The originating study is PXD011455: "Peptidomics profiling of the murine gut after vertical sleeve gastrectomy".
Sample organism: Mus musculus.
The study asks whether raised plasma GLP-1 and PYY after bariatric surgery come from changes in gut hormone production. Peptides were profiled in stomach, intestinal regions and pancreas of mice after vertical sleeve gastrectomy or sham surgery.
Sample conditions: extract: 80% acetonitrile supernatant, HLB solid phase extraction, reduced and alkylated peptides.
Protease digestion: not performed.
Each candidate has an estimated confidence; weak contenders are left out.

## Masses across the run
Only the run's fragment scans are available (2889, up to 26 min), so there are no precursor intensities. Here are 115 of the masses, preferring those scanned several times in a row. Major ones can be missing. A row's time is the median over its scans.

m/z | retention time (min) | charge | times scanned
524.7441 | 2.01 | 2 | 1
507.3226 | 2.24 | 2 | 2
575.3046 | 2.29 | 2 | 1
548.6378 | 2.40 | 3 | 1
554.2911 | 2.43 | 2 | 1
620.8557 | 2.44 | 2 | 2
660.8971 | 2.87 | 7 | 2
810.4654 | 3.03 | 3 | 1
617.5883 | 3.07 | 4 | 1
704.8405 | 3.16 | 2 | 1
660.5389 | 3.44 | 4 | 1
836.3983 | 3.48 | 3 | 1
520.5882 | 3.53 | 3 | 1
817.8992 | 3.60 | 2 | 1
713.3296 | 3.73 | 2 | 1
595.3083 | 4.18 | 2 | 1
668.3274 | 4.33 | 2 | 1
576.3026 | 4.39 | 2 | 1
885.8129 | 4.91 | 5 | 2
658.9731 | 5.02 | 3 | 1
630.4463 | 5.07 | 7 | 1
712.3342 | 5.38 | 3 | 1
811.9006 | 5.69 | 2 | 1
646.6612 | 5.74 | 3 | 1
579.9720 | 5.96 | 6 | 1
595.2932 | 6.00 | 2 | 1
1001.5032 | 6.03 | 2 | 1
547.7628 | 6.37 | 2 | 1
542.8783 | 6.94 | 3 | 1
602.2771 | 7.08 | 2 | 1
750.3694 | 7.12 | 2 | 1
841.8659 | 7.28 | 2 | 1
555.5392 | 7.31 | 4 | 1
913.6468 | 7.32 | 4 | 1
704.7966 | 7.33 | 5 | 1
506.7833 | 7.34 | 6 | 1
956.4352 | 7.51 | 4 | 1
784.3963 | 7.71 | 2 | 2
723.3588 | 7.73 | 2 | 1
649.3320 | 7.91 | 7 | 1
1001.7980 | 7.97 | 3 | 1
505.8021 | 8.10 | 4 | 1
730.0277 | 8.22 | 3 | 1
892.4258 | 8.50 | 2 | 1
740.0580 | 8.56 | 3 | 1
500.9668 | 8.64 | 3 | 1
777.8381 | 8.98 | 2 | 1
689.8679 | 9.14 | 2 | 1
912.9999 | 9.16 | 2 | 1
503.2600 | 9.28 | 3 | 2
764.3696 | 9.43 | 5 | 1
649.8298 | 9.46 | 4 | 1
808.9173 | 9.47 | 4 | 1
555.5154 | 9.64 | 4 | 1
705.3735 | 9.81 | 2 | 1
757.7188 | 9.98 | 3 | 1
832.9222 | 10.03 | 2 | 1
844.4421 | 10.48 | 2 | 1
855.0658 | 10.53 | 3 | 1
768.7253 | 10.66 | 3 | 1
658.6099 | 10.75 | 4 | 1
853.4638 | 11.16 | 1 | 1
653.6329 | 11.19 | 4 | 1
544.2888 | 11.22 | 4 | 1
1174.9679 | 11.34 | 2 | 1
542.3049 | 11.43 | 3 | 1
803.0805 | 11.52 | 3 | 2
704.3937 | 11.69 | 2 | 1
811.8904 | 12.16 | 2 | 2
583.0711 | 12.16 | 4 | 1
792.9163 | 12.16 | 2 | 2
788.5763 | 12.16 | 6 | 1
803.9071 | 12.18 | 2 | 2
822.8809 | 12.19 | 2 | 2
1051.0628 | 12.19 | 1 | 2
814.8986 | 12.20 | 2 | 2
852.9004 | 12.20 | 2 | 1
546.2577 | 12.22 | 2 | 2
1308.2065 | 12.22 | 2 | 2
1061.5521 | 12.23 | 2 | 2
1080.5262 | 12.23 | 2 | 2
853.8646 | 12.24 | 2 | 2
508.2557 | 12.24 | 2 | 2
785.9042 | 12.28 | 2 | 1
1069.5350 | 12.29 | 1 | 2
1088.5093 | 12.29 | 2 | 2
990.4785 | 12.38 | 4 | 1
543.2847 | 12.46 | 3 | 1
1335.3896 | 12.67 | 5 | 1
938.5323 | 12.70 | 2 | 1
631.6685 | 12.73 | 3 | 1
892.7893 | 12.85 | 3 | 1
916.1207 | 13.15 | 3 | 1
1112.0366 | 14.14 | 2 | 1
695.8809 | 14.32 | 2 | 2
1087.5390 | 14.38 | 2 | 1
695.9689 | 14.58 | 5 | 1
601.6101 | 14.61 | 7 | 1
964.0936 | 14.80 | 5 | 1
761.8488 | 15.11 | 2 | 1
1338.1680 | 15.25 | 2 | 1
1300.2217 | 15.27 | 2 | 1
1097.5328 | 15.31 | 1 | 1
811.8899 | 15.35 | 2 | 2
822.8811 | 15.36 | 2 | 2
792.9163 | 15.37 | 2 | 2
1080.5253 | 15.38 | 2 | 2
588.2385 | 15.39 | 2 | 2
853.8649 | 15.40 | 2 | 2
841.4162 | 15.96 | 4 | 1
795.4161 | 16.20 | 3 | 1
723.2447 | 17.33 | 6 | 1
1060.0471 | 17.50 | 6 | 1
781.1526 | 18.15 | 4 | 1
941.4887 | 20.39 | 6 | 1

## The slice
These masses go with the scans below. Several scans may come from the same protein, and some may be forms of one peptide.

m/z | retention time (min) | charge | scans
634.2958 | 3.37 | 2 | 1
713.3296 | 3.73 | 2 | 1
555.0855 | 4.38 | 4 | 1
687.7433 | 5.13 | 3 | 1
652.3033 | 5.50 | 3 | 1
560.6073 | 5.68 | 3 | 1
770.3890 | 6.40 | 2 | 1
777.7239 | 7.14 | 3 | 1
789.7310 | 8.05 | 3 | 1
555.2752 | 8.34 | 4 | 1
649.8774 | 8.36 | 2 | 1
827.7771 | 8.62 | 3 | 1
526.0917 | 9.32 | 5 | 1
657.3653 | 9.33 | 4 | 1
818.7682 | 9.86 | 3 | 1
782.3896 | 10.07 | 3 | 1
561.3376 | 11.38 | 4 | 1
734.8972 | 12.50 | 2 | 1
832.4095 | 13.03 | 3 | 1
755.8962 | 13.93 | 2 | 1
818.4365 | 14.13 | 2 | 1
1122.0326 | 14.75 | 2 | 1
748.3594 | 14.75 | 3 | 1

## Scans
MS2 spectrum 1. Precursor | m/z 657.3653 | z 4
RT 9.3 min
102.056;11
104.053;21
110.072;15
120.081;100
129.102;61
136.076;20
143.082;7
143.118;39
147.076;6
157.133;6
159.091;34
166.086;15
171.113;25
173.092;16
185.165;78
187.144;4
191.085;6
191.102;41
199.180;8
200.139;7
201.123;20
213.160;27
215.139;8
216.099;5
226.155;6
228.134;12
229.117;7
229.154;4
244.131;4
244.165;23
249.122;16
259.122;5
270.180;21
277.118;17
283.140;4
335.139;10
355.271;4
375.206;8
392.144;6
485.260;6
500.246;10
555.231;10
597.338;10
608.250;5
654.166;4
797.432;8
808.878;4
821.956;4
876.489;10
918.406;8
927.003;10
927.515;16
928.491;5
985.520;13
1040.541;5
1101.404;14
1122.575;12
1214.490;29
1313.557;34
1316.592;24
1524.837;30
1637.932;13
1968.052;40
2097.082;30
Marked peaks: imm. E at 102.06, imm. M at 104.05, imm. H at 110.07, imm. F at 120.08, y1-H2O at 129.10, internal-GL-CO at 143.12, internal-GL at 171.11, a2 at 185.17, internal-TI-CO at 187.14, internal-AK at 200.14, internal-VT at 201.12, b2 at 213.16, internal-TI at 215.14, internal-TN at 216.10, y2-H2O at 226.16, internal-NL at 228.13, y2 at 244.17, internal-FE-CO at 249.12, b3 at 270.18, internal-FE at 277.12, y3 at 375.21, internal-FED at 392.14, y15++ at 876.49, y16++ at 927.00, y18-NH3++ at 1040.54, y19++ at 1122.58, y13 at 1524.84, y14 at 1637.93, y17 at 1968.05, y18 at 2097.08
Best candidate: LVGLFEDTNLC[Carbamidomethyl]AIHAKRVTIMPK
Reliability: near certain, 99%
Alternative assignments: none found
From: Histone H3.2 (H3c2, P84228) (or a close relative)

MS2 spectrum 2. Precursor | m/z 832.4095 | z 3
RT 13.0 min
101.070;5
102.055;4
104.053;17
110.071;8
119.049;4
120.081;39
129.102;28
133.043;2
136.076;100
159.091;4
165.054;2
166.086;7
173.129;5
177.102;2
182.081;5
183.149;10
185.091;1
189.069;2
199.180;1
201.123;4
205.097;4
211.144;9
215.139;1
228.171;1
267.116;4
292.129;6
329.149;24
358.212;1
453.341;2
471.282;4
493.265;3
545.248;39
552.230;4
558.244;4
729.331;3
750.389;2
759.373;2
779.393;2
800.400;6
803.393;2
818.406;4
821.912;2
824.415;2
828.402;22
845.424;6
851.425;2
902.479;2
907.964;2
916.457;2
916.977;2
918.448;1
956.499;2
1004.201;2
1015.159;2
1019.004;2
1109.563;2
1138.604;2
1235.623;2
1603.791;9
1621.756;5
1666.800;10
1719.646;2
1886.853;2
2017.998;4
Marked peaks: imm. Q at 101.07, imm. M at 104.05, imm. F at 120.08, imm. C(cam) at 133.04, imm. Y at 136.08, y1 at 166.09, internal-SI-CO at 173.13, internal-FG-CO at 177.10, internal-PL-CO at 183.15, internal-PS at 185.09, internal-GM at 189.07, internal-SI at 201.12, internal-FG at 205.10, internal-PL at 211.14, internal-VK at 228.17, internal-YQ at 292.13, y2 at 329.15, internal-PLF at 358.21, b4 at 545.25, b6 at 729.33, b13-NH3++ at 759.37, b7 at 828.40, b16-NH3++ at 907.96, y16-H2O++ at 918.45, b8 at 956.50, b10-H2O at 1138.60, b14-H2O at 1603.79, b18-H2O at 2018.00
Best candidate: RLC[Carbamidomethyl]DPSVKSIYQSSPLFGMYF
Reliability: very likely, 90%
Alternative assignments: none found
From: Mitochondrial amidoxime reducing component 2 (Mtarc2, Q922Q1)

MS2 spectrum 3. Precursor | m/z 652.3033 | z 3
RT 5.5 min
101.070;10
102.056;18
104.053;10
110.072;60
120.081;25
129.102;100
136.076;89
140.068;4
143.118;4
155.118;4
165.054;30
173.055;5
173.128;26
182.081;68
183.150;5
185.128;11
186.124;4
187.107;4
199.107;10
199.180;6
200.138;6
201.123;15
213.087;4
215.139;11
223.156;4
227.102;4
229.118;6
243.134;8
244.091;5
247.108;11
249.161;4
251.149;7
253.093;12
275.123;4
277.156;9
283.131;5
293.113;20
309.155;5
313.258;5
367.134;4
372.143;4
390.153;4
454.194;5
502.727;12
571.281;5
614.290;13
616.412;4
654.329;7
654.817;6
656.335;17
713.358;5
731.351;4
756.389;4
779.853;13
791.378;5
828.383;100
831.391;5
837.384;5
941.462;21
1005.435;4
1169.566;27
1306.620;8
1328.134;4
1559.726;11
Marked peaks: imm. H at 110.07, imm. Y at 136.08, b2 at 173.06, y1 at 182.08, internal-DI-CO at 201.12, internal-DI at 229.12, b3 at 244.09, internal-DH at 253.09, internal-HH at 275.12, y2 at 283.13, internal-HDN at 367.13, internal-DHH at 390.15, b6 at 614.29, b7 at 713.36, b14++ at 779.85, b8 at 828.38, b9 at 941.46, b11 at 1169.57, b12 at 1306.62
Best candidate: GDAVRDVDIIDHHDNTY
Reliability: near certain, 99%
Alternative assignments: none found
From: Filamin-A (Flna, Q8BTM8)

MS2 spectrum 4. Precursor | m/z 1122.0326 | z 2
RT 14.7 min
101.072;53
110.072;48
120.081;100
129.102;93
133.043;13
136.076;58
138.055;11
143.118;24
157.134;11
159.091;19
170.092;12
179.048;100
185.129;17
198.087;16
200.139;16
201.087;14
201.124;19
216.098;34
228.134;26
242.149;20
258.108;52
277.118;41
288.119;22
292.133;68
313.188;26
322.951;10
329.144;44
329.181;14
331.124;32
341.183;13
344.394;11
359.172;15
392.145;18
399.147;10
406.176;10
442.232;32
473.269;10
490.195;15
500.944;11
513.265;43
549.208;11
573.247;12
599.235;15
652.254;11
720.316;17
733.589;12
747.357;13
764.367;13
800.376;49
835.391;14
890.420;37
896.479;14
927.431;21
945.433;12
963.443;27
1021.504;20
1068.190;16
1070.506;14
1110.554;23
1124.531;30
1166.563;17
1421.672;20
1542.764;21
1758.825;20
Marked peaks: imm. Q at 101.07, imm. F at 120.08, imm. C(cam) at 133.04, imm. Y at 136.08, a2 at 157.13, y1 at 179.05, b2 at 185.13, internal-EAS at 288.12, y2 at 292.13, b3 at 313.19, internal-QEA at 329.14, internal-TNL at 329.18, internal-DTN at 331.12, internal-FED at 392.15, y3 at 406.18, b4 at 442.23, y4-NH3 at 490.20, b5 at 513.27, b8 at 800.38, b9-H2O at 945.43, b9 at 963.44
Best candidate: ALQEASEAYLVGLFEDTNLC[Carbamidomethyl]
Reliability: very likely, 90%
Alternative assignments: none found
From: Histone H3.2 (H3c2, P84228) (or a close relative)

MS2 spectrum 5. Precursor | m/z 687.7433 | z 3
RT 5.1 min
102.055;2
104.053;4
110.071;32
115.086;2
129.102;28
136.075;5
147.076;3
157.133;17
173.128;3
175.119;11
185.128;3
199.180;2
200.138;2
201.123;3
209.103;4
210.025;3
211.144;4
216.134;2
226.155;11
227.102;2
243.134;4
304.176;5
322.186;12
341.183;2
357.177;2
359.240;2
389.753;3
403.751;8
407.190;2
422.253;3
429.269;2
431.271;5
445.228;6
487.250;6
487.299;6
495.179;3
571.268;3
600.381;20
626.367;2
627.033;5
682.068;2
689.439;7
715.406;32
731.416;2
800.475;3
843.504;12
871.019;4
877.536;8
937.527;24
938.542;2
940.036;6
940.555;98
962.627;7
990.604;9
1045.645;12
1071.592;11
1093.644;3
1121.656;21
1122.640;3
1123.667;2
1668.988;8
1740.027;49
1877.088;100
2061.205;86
Marked peaks: imm. M at 104.05, imm. H at 110.07, a2 at 157.13, internal-VT-CO at 173.13, y1 at 175.12, b2 at 185.13, internal-AK at 200.14, internal-VT at 201.12, internal-HA at 209.10, internal-PK at 226.16, b3-H2O at 304.18, b3 at 322.19, internal-PKD at 341.18, internal-DIQ at 357.18, y3 at 359.24, y7++ at 422.25, y4 at 487.30, y5 at 600.38, y16+++ at 626.37, precursor-NH3+++ at 682.07, y6 at 715.41, b13++ at 731.42, y7 at 843.50, b8 at 877.54, y8 at 940.56, a9 at 962.63, b9 at 990.60, y9 at 1071.59, b10 at 1121.66, y14 at 1668.99, y15 at 1740.03, y16 at 1877.09, precursor at 2061.21
Best candidate: AIHAKRVTIMPKDIQLAR
Reliability: near certain, 99%
Alternative assignments: none found
From: Histone H3.2 (H3c2, P84228) (or a close relative)

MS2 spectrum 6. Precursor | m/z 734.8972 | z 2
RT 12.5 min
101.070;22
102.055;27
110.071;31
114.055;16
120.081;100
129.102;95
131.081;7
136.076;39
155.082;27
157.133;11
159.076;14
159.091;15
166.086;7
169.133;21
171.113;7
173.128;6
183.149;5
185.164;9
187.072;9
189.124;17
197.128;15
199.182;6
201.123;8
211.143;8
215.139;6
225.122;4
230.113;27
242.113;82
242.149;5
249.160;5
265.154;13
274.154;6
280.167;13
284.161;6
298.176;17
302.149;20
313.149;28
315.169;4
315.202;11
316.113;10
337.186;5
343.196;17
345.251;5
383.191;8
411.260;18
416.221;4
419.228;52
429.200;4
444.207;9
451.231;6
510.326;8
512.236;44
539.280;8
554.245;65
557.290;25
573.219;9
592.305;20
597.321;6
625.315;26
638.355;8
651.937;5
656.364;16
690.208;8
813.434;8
Marked peaks: imm. E at 102.06, a2 at 131.08, b2 at 159.08, y2-H2O at 171.11, y2 at 189.12, b3 at 230.11, a4 at 315.20, b4 at 343.20, b6-H2O at 539.28, b6 at 557.29, b7-H2O at 638.36, b7 at 656.36, y8 at 813.43
Best candidate: TGAIVDVPVGEELLG
Reliability: very likely, 90%
Alternative assignments: none found
From: ATP synthase F(1) complex subunit alpha, mitochondrial (Atp5f1a, Q03265)

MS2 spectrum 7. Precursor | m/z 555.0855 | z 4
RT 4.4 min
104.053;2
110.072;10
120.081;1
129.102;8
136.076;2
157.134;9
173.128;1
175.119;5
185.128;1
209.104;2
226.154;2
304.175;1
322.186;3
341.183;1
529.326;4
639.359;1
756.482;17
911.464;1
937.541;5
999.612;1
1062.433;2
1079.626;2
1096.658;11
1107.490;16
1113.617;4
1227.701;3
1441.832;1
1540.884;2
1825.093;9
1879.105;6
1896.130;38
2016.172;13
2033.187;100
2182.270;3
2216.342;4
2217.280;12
Relative to scan 5, this peptide measures about 156.10 Da heavier. Shared peaks include scan 5's b2, b3 and y1. Moved by the same mass: that scan's y5 to 756.48 (y6 here), y7 to 999.61 (y8 here), y8 to 1096.66 (y9 here), y9 to 1227.70 (y10 here), y14 to 1825.09 (y15 here).
Marked peaks: imm. M at 104.05, imm. H at 110.07, a2 at 157.13, y1 at 175.12, b2 at 185.13, internal-HA at 209.10, internal-PK at 226.15, b3-H2O at 304.18, b3 at 322.19, internal-PKD at 341.18, y6 at 756.48, y8 at 999.61, y9-NH3 at 1079.63, y9 at 1096.66, y10 at 1227.70, y12 at 1441.83, y13 at 1540.88, y15 at 1825.09, y16-NH3 at 1879.11, y16 at 1896.13, y17-NH3 at 2016.17, y17 at 2033.19
Best candidate: AIHAKRVTIMPKDIQLARR
Reliability: near certain, 99%
Alternative assignments: none found
From: Histone H3.2 (H3c2, P84228) (or a close relative)

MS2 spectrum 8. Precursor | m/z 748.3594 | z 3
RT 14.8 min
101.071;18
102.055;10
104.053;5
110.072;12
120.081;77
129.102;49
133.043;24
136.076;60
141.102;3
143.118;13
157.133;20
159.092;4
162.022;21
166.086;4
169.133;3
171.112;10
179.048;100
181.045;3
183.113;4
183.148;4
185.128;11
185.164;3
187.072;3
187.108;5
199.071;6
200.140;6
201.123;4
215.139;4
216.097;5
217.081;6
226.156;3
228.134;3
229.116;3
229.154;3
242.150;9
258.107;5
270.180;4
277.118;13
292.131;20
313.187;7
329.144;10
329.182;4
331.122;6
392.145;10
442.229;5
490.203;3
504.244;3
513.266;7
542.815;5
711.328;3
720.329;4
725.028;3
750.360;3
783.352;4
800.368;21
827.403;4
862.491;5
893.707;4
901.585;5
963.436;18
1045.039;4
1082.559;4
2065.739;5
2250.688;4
Same neutral mass as scan 4, in a different charge state and at about the same time. Shared peaks include scan 4's b2, b3, b4, b5, b9, y1 and y2.
Marked peaks: imm. Q at 101.07, imm. E at 102.06, imm. F at 120.08, imm. C(cam) at 133.04, imm. Y at 136.08, internal-GL-CO at 143.12, a2 at 157.13, internal-GL at 171.11, y1 at 179.05, b2 at 185.13, internal-SE-H2O at 199.07, internal-NL-CO at 200.14, internal-TN at 216.10, internal-SE at 217.08, internal-NL at 228.13, internal-LQ at 242.15, internal-QE at 258.11, internal-LVG at 270.18, internal-FE at 277.12, y2 at 292.13, b3 at 313.19, internal-QEA at 329.14, internal-TNL at 329.18, internal-DTN at 331.12, internal-FED at 392.15, b4 at 442.23, b5 at 513.27, b7-H2O at 711.33, b8-NH3 at 783.35, b9 at 963.44
Best candidate: ALQEASEAYLVGLFEDTNLC[Carbamidomethyl]
Reliability: very likely, 90%
Alternative assignments: none found
From: Histone H3.2 (H3c2, P84228) (or a close relative)

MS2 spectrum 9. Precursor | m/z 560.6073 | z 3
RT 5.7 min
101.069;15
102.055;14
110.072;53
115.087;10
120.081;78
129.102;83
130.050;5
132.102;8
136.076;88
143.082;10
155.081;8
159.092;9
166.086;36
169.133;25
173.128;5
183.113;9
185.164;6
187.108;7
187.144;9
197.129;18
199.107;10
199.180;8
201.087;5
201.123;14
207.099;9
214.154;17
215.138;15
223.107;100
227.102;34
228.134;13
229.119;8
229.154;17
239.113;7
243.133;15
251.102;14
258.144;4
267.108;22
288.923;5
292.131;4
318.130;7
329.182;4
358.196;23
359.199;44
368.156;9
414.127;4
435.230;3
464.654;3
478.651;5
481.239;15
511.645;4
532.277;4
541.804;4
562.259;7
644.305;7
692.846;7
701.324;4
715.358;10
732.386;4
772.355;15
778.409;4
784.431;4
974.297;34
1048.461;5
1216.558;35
Marked peaks: imm. Q at 101.07, imm. E at 102.06, imm. H at 110.07, imm. F at 120.08, imm. Y at 136.08, y1 at 166.09, a2 at 239.11, b2 at 267.11, b3 at 368.16, b4 at 481.24, b5 at 644.31, b12++ at 701.32, b6 at 772.36
Best candidate: HETLYQKDSQGNLF
Reliability: near certain, 99%
Alternative assignments: none found
From: Fructose-bisphosphate aldolase B (Aldob, Q91Y97)

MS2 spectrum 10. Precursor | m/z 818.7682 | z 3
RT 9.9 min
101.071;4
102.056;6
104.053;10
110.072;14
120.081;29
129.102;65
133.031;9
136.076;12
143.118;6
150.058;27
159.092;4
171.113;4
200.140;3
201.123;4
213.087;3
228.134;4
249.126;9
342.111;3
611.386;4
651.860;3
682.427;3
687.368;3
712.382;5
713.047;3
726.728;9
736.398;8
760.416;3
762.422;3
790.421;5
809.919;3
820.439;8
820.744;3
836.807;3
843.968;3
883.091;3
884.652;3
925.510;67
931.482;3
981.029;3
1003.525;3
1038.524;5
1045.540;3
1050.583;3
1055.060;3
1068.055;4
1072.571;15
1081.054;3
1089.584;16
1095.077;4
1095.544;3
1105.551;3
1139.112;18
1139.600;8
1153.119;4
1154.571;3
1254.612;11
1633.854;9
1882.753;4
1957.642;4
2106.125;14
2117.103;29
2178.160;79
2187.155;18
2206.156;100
Marked peaks: imm. Q at 101.07, imm. E at 102.06, imm. M at 104.05, imm. F at 120.08, internal-AV-CO at 143.12, y1 at 150.06, internal-AV at 171.11, y2 at 249.13, b5 at 611.39, b6 at 682.43, b8 at 925.51, b16++ at 981.03, y9 at 1038.52, b18++ at 1068.06, b9 at 1072.57, b19-NH3++ at 1095.08, b20++ at 1153.12, y11 at 1254.61, b18-H2O at 2117.10, a19 at 2178.16, b19 at 2206.16
Best candidate: LVREIAQDFKTDLRFQSSAVM
Reliability: near certain, 99%
Alternative assignments: none found
From: Histone H3.2 (H3c2, P84228) (or a close relative)

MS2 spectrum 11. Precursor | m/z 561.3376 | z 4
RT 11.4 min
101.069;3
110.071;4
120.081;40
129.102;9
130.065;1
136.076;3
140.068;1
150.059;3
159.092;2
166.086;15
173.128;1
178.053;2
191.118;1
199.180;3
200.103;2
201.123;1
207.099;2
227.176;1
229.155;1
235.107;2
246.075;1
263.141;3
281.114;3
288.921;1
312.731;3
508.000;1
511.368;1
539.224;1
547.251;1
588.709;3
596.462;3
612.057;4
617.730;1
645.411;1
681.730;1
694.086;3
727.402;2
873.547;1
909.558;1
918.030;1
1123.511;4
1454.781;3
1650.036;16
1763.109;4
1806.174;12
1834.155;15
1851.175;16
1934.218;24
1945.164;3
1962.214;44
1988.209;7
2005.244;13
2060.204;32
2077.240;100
Marked peaks: imm. F at 120.08, y1 at 166.09, a2 at 199.18, internal-AQ at 200.10, b2 at 227.18, y2 at 281.11, b5++ at 312.73, b4 at 511.37, b15+++ at 612.06, b14-NH3++ at 873.55, b13 at 1650.04, b14 at 1763.11, b15 at 1834.16, a16 at 1934.22, b16 at 1962.21, b17-NH3 at 2060.20, b17 at 2077.24
Best candidate: LIRKLPFQRLVREIAQDF
Reliability: very likely, 90%
Alternative assignments: none found
From: Histone H3.2 (H3c2, P84228) (or a close relative)

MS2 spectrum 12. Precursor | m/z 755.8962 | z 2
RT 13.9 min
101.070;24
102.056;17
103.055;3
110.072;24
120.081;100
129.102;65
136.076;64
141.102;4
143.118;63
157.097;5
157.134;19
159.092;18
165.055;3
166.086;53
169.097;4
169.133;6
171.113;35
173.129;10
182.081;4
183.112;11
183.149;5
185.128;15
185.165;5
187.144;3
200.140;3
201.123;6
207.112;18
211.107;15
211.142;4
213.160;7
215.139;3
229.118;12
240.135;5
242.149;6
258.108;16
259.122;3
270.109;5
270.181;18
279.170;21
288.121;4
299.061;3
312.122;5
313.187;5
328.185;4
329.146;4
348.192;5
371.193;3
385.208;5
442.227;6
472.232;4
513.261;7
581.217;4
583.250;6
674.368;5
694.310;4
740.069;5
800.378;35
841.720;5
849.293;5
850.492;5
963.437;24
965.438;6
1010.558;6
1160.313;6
Relative to scan 4, this peptide measures about 732.27 Da lighter. Shared peaks include scan 4's b2, b3, b4, b5, b8 and b9.
Marked peaks: imm. Q at 101.07, imm. E at 102.06, imm. F at 120.08, imm. Y at 136.08, a2 at 157.13, y1 at 166.09, b2 at 185.13, internal-EAS-H2O at 270.11, internal-LVG at 270.18, y2 at 279.17, internal-EAS at 288.12, b3 at 313.19, internal-QEA at 329.15, internal-AYL at 348.19, internal-LQE at 371.19, b4 at 442.23, b5 at 513.26, b8 at 800.38, b9 at 963.44
Best candidate: ALQEASEAYLVGLF
Reliability: near certain, 99%
Alternative assignments: none found
From: Histone H3.2 (H3c2, P84228) (or a close relative)

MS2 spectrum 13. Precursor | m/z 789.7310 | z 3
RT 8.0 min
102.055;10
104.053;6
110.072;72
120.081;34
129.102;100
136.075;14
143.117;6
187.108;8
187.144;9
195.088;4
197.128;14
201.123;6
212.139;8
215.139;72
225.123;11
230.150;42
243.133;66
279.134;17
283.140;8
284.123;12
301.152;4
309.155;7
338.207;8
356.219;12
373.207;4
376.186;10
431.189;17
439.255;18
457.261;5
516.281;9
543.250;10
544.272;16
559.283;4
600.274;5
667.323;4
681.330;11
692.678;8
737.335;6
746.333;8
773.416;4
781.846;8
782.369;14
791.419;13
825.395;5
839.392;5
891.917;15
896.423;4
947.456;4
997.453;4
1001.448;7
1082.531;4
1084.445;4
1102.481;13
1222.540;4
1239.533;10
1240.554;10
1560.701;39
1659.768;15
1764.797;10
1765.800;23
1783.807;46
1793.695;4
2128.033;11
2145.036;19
Marked peaks: a1 at 102.06, imm. H at 110.07, imm. F at 120.08, y2-H2O at 187.11, internal-GH at 195.09, internal-TK-H2O at 212.14, a2 at 215.14, b2-H2O at 225.12, internal-TK at 230.15, b2 at 243.13, internal-PGE at 284.12, internal-GGSV at 301.15, b3-H2O at 338.21, b3 at 356.22, internal-PGEF at 431.19, b4-H2O at 439.26, b4 at 457.26, y6 at 543.25, internal-PGEFI at 544.27, y7 at 600.27, internal-PGEFIH at 681.33, y17++ at 891.92, y18-NH3++ at 947.46, y10 at 1001.45, y11 at 1102.48, y12-NH3 at 1222.54, y12 at 1239.53, y17-H2O at 1764.80, y17-NH3 at 1765.80, b20-H2O at 2145.04
Best candidate: ELLTKPGEFIHTNWTGHGGSVS
Reliability: very likely, 90%
Alternative assignments: none found
From: 6-phosphogluconate dehydrogenase, decarboxylating (Pgd, Q9DCD0)

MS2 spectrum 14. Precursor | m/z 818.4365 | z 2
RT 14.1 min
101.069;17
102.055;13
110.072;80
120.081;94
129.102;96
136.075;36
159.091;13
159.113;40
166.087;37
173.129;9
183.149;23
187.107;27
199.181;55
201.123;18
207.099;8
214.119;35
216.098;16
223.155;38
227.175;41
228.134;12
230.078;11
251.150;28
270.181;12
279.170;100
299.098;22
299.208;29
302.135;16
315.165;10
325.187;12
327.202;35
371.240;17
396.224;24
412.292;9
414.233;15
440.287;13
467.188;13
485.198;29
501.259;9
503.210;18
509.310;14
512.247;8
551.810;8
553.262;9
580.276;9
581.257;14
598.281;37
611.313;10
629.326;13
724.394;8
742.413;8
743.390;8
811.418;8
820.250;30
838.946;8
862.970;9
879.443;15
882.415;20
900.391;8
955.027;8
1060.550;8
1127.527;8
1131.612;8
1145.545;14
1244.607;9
Marked peaks: imm. Q at 101.07, imm. F at 120.08, a2 at 159.11, y1 at 166.09, b2 at 187.11, internal-GGV at 214.12, internal-IGG at 228.13, internal-GVI at 270.18, y2 at 279.17, b3 at 302.14, internal-NSI at 315.17, internal-IGGV at 327.20, b5-H2O at 485.20, b5 at 503.21, b6-H2O at 598.28, b12-H2O at 1127.53, b12 at 1145.55, b13 at 1244.61
Best candidate: SVDNSISQSIGGVILF
Reliability: very likely, 90%
Alternative assignments: none found
From: Fructose-bisphosphate aldolase B (Aldob, Q91Y97)

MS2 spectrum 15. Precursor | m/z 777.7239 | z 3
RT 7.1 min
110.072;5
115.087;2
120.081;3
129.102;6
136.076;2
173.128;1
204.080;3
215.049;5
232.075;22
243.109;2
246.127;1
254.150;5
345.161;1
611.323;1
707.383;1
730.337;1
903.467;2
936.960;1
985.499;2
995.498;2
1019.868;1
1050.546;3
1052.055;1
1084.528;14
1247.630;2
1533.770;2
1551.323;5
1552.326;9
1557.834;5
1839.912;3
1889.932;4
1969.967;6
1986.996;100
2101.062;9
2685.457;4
Marked peaks: imm. H at 110.07, imm. F at 120.08, a2 at 204.08, b2 at 232.08, b3 at 345.16, y5 at 730.34, y15-NH3++ at 936.96, y16-NH3++ at 985.50, y17++ at 1050.55, y8 at 1084.53, b11 at 1247.63, y12 at 1533.77, y15 at 1889.93, y16-NH3 at 1969.97, y16 at 1987.00
Best candidate: AC[Carbamidomethyl]LPNLERVGHPKERC[Carbamidomethyl]FTF
Reliability: very likely, 90%
Alternative assignments: none found
From: NADH-cytochrome b5 reductase 3 (Cyb5r3, Q9DCN2)

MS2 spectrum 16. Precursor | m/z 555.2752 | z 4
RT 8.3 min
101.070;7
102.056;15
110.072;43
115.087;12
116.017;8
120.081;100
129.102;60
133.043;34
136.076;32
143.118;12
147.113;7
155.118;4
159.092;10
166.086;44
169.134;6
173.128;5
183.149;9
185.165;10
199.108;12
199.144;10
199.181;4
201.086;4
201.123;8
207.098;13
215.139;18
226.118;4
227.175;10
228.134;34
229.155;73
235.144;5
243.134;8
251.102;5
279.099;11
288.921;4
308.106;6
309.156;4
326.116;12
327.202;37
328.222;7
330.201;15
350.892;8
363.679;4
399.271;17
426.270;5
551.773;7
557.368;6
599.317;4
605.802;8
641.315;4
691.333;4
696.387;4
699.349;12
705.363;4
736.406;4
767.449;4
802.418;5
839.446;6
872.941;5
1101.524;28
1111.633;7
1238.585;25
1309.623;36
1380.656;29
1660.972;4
Marked peaks: imm. E at 102.06, imm. H at 110.07, imm. F at 120.08, imm. C(cam) at 133.04, y1 at 166.09, b3++ at 201.12, y2-H2O at 308.11, y2 at 326.12, b6++ at 363.68, b14-H2O++ at 802.42, b7 at 839.45, b9 at 1101.52, b10 at 1238.59, b11 at 1309.62, b12 at 1380.66
Best candidate: MLRHMGLFDHAAKIEAAC[Carbamidomethyl]F
Reliability: near certain, 99%
Alternative assignments: none found
From: Isocitrate dehydrogenase [NAD] subunit alpha, mitochondrial (Idh3a, Q9D6R2)

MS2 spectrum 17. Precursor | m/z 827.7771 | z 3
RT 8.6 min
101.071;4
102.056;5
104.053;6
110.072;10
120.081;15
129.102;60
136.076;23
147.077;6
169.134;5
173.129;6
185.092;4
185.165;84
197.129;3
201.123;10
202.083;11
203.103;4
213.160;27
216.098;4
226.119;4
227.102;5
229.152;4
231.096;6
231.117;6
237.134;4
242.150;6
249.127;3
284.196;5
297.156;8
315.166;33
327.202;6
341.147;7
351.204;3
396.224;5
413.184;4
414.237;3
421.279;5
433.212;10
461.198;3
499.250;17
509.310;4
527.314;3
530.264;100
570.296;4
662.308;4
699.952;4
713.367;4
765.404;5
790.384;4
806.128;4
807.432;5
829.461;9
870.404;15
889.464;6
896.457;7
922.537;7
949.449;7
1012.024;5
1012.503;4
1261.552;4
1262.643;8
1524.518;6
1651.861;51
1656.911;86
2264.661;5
Marked peaks: imm. E at 102.06, imm. M at 104.05, imm. Y at 136.08, a2 at 185.17, b2 at 213.16, y2-H2O at 231.12, y2 at 249.13, internal-NSL-H2O at 297.16, internal-NSL at 315.17, b3 at 327.20, internal-PEN at 341.15, b4-H2O at 396.22, internal-PPSM at 413.18, b4 at 414.24, y4 at 433.21, internal-PEGSK at 499.25, b5-H2O at 509.31, b5 at 527.31, y5 at 530.26, y8 at 870.40
Best candidate: LVNSLYPEGSKPVKVPENPPSMV
Reliability: very likely, 90%
Alternative assignments: none found
From: Transgelin (Tagln, P37804)

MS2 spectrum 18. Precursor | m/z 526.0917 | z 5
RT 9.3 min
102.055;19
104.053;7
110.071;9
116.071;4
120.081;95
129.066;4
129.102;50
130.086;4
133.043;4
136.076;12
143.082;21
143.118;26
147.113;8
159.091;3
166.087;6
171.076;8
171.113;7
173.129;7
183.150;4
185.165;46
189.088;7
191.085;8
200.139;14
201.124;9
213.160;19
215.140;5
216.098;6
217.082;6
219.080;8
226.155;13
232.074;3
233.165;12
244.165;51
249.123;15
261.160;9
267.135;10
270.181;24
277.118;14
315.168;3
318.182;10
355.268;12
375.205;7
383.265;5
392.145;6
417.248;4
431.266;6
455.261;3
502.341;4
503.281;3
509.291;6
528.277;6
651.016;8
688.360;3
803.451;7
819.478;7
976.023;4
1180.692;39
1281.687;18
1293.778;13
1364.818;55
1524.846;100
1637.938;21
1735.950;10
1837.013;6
Same neutral mass as scan 1, at another charge and at about the same time. Shared peaks include scan 1's b2, b3, y2, y3, y13 and y14.
Marked peaks: imm. E at 102.06, imm. M at 104.05, imm. H at 110.07, imm. F at 120.08, y1-H2O at 129.10, y1-NH3 at 130.09, imm. C(cam) at 133.04, internal-GL-CO at 143.12, y1 at 147.11, internal-GL at 171.11, internal-VT-CO at 173.13, a2 at 185.17, internal-DT-CO at 189.09, internal-AK at 200.14, internal-VT at 201.12, b2 at 213.16, internal-TI at 215.14, internal-TN at 216.10, internal-DT at 217.08, y2-H2O at 226.16, internal-C[Carbamidomethyl]A at 232.07, internal-LF-CO at 233.17, y2 at 244.17, internal-FE-CO at 249.12, internal-LF at 261.16, b3 at 270.18, internal-FE at 277.12, internal-GLF at 318.18, a4 at 355.27, y3 at 375.21, b4 at 383.27, internal-FED at 392.15, internal-VGLF at 417.25, y14++ at 819.48, y17-NH3++ at 976.02, y10 at 1180.69, y11 at 1293.78, y12 at 1364.82, y13 at 1524.85, y14 at 1637.94
Best candidate: LVGLFEDTNLC[Carbamidomethyl]AIHAKRVTIMPK
Reliability: near certain, 99%
Alternative assignments: none found
From: Histone H3.2 (H3c2, P84228) (or a close relative)

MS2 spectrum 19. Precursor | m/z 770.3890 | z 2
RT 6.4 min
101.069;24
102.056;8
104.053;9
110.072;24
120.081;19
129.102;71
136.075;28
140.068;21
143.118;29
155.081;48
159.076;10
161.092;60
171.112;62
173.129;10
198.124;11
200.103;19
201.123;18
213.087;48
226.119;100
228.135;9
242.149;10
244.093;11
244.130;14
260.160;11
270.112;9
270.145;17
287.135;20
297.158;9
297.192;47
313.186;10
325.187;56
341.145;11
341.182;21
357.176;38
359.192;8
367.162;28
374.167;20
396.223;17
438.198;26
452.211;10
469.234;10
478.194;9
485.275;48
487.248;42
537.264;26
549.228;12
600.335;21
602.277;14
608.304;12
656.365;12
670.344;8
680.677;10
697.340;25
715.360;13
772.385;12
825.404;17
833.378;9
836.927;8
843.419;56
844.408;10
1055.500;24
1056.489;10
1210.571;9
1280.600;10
Marked peaks: imm. Q at 101.07, y2 at 161.09, a2 at 173.13, b2 at 201.12, internal-PGA at 226.12, internal-GAV at 228.14, y3-H2O at 242.15, y3 at 260.16, b3-H2O at 270.15, internal-SAQ at 287.14, y4-H2O at 313.19, internal-PGAV at 325.19, internal-DQP at 341.15, b4-H2O at 341.18, internal-QLD at 357.18, b4 at 359.19, internal-PDPG at 367.16, internal-SSAQ at 374.17, internal-PGAVA at 396.22, internal-QPDP at 438.20, b5-H2O at 469.23, y6 at 485.28, b5 at 487.25, internal-PDPGAV at 537.26, b6 at 600.34, b7 at 715.36, y9 at 825.40, b8 at 843.42, b10 at 1055.50, b13 at 1280.60
Best candidate: ISSAQLDQPDPGAVAA
Reliability: near certain, 99%
Alternative assignments: none found
From: Triokinase/FMN cyclase (Tkfc, Q8VC30)

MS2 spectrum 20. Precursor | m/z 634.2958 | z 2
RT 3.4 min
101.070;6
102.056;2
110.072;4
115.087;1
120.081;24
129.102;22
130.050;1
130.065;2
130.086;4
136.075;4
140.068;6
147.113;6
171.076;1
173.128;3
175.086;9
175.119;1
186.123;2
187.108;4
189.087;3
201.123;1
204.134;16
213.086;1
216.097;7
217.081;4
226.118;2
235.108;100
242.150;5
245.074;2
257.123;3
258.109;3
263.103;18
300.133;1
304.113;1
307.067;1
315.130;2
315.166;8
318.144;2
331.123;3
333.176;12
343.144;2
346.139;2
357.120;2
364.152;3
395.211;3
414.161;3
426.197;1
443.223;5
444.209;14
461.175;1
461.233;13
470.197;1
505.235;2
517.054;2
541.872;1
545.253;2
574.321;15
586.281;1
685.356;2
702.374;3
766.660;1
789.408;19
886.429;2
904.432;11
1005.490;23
Marked peaks: imm. Q at 101.07, imm. E at 102.06, imm. F at 120.08, y1-H2O at 129.10, y1-NH3 at 130.09, y1 at 147.11, y2-H2O at 186.12, y2-NH3 at 187.11, internal-TD-CO at 189.09, y2 at 204.13, internal-SQ at 216.10, internal-TD at 217.08, a2 at 235.11, internal-QL at 242.15, internal-QE at 258.11, b2 at 263.10, internal-TDS at 304.11, internal-QEG at 315.13, y3-H2O at 315.17, internal-DSQ at 331.12, y3 at 333.18, b3-H2O at 346.14, b3 at 364.15, y7++ at 395.21, y4-H2O at 443.22, y4-NH3 at 444.21, b4-H2O at 461.18, y4 at 461.23, y5 at 574.32, y6-NH3 at 685.36, y6 at 702.37, y7 at 789.41, y8-H2O at 886.43, y8 at 904.43, y9 at 1005.49
Best candidate: DFTDSQLQEGK
Reliability: near certain, 99%
Alternative assignments: none found
From: Transgelin (Tagln, P37804)

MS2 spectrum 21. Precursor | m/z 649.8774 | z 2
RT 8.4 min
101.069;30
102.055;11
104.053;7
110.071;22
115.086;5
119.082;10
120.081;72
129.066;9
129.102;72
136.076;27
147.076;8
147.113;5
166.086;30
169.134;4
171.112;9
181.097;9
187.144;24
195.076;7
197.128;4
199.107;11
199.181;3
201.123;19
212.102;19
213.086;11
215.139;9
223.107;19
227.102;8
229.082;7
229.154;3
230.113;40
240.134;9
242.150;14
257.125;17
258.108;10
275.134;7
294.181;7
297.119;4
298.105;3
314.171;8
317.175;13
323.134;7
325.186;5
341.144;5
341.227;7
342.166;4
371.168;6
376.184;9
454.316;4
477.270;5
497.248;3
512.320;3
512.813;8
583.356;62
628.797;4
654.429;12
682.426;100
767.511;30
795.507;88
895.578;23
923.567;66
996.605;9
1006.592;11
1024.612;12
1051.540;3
Marked peaks: imm. E at 102.06, y2-H2O at 129.07, y2 at 147.08, y3-H2O at 257.13, y3-NH3 at 258.11, y3 at 275.13, b3 at 341.23, y4 at 376.18, b4 at 454.32, b9++ at 512.81, b5 at 583.36, a6 at 654.43, b6 at 682.43, a7 at 767.51, b7 at 795.51, a8 at 895.58, b8 at 923.57, b9-H2O at 1006.59, b9 at 1024.61
Best candidate: RAILEVLQTQGA
Reliability: near certain, 99%
Alternative assignments: none found
From: Triokinase/FMN cyclase (Tkfc, Q8VC30)

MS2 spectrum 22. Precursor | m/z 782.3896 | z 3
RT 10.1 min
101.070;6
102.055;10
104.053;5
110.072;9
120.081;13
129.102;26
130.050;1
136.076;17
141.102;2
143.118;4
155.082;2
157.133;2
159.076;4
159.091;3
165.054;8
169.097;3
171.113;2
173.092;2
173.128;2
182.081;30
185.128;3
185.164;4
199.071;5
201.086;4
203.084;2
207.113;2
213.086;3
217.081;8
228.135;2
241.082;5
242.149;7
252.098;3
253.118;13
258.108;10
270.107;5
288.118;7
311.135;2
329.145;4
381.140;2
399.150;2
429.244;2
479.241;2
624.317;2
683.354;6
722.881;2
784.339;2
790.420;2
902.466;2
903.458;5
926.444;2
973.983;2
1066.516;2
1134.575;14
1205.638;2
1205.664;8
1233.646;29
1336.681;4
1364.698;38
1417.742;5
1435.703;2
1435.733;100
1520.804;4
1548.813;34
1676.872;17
Marked peaks: imm. Q at 101.07, imm. E at 102.06, imm. M at 104.05, imm. F at 120.08, imm. Y at 136.08, internal-AV-CO at 143.12, internal-AL-CO at 157.13, internal-SA at 159.08, internal-AV at 171.11, b3++ at 173.09, y1 at 182.08, internal-AL at 185.13, internal-TD-H2O at 199.07, internal-EA at 201.09, internal-MA at 203.08, internal-TD at 217.08, internal-LQ at 242.15, y2 at 253.12, internal-QE at 258.11, internal-EAS-H2O at 270.11, internal-EAS at 288.12, internal-QEA-H2O at 311.14, internal-QEA at 329.15, b16++ at 903.46, b18-NH3++ at 973.98, b10 at 1134.58, a11 at 1205.66, b11 at 1233.65, b12 at 1364.70, b13-H2O at 1417.74, b13 at 1435.73, b14 at 1548.81, b15 at 1676.87
Best candidate: KTDLRFQSSAVMALQEASEAY
Reliability: near certain, 99%
Alternative assignments: none found
From: Histone H3.2 (H3c2, P84228)

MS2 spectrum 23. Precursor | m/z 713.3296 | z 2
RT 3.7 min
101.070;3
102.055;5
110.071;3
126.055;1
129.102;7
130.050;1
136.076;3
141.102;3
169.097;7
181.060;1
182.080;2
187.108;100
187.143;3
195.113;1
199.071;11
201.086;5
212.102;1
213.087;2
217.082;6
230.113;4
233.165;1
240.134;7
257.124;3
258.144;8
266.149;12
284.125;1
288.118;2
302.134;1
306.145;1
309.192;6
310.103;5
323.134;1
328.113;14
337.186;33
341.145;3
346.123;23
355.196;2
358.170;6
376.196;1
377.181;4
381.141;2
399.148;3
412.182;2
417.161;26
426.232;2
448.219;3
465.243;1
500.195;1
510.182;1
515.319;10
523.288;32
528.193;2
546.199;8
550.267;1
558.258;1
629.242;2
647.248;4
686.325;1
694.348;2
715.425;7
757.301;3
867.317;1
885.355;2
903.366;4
Marked peaks: imm. Q at 101.07, a1 at 102.06, b1 at 130.05, y2-H2O at 169.10, y2 at 187.11, internal-PP at 195.11, b2-H2O at 199.07, internal-EA at 201.09, internal-TQ-H2O at 212.10, b2 at 217.08, internal-TQ at 230.11, y3-H2O at 240.13, internal-QQ at 257.12, y3 at 258.14, internal-PPA at 266.15, internal-AET-H2O at 284.13, internal-SEA at 288.12, internal-AET at 302.13, b3-H2O at 328.11, internal-PPAA at 337.19, b3 at 346.12, internal-TQQ at 358.17, b4-H2O at 399.15, b4 at 417.16, y5 at 426.23, y6 at 523.29, b5-H2O at 528.19, b5 at 546.20, b6-H2O at 629.24, b6 at 647.25, b7-H2O at 757.30, b8-H2O at 885.36, b8 at 903.37
Best candidate: [Acetyl]-SSEAETQQPPAAPA
Reliability: near certain, 99%
Alternative assignments: none found
From: Y-box-binding protein 1 (Ybx1, P62960)

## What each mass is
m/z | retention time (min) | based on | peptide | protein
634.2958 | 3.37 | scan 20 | DFTDSQLQEGK | Tagln
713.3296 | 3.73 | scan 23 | [Acetyl]-SSEAETQQPPAAPA | Ybx1
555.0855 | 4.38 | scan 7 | AIHAKRVTIMPKDIQLARR | H3c2 (or a close relative)
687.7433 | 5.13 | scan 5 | AIHAKRVTIMPKDIQLAR | H3c2 (or a close relative)
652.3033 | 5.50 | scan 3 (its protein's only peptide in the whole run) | GDAVRDVDIIDHHDNTY | Flna (rests on one peptide)
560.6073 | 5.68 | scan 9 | HETLYQKDSQGNLF | Aldob
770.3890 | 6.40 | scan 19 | ISSAQLDQPDPGAVAA | Tkfc
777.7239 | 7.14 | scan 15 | AC[Carbamidomethyl]LPNLERVGHPKERC[Carbamidomethyl]FTF | Cyb5r3
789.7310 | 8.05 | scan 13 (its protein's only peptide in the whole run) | ELLTKPGEFIHTNWTGHGGSVS | Pgd (rests on one peptide)
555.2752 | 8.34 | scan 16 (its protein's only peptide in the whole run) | MLRHMGLFDHAAKIEAAC[Carbamidomethyl]F | Idh3a (rests on one peptide)
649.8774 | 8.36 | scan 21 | RAILEVLQTQGA | Tkfc
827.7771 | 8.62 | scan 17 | LVNSLYPEGSKPVKVPENPPSMV | Tagln
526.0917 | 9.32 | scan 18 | LVGLFEDTNLC[Carbamidomethyl]AIHAKRVTIMPK | H3c2 (or a close relative)
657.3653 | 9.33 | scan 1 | LVGLFEDTNLC[Carbamidomethyl]AIHAKRVTIMPK | H3c2 (or a close relative)
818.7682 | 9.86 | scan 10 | LVREIAQDFKTDLRFQSSAVM | H3c2 (or a close relative)
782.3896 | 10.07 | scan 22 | KTDLRFQSSAVMALQEASEAY | H3c2
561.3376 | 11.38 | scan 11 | LIRKLPFQRLVREIAQDF | H3c2 (or a close relative)
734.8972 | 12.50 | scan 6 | TGAIVDVPVGEELLG | Atp5f1a
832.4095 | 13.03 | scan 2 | RLC[Carbamidomethyl]DPSVKSIYQSSPLFGMYF | Mtarc2
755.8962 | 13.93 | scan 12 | ALQEASEAYLVGLF | H3c2 (or a close relative)
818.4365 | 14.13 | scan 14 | SVDNSISQSIGGVILF | Aldob
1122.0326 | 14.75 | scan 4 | ALQEASEAYLVGLFEDTNLC[Carbamidomethyl] | H3c2 (or a close relative)
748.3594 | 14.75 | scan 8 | ALQEASEAYLVGLFEDTNLC[Carbamidomethyl] | H3c2 (or a close relative)

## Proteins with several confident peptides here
- Scans 1, 4, 5, 7, 8, 10, 11, 12, 18 and 22: 8 peptides of Histone H3.2 (H3c2, P84228). These scans cover residues 62-130 of its 136 residues. 7 of the peptides could also come from a close relative.
- Scans 9 and 14: 2 peptides of Fructose-bisphosphate aldolase B (Aldob, Q91Y97). These scans cover residues 65-94 of its 364 residues.
- Scans 17 and 20: 2 peptides of Transgelin (Tagln, P37804). These scans cover residues 65-87 and 162-172 of its 201 residues.
- Scans 19 and 21: 2 peptides of Triokinase/FMN cyclase (Tkfc, Q8VC30). These scans cover residues 547-562 and 567-578 of its 578 residues.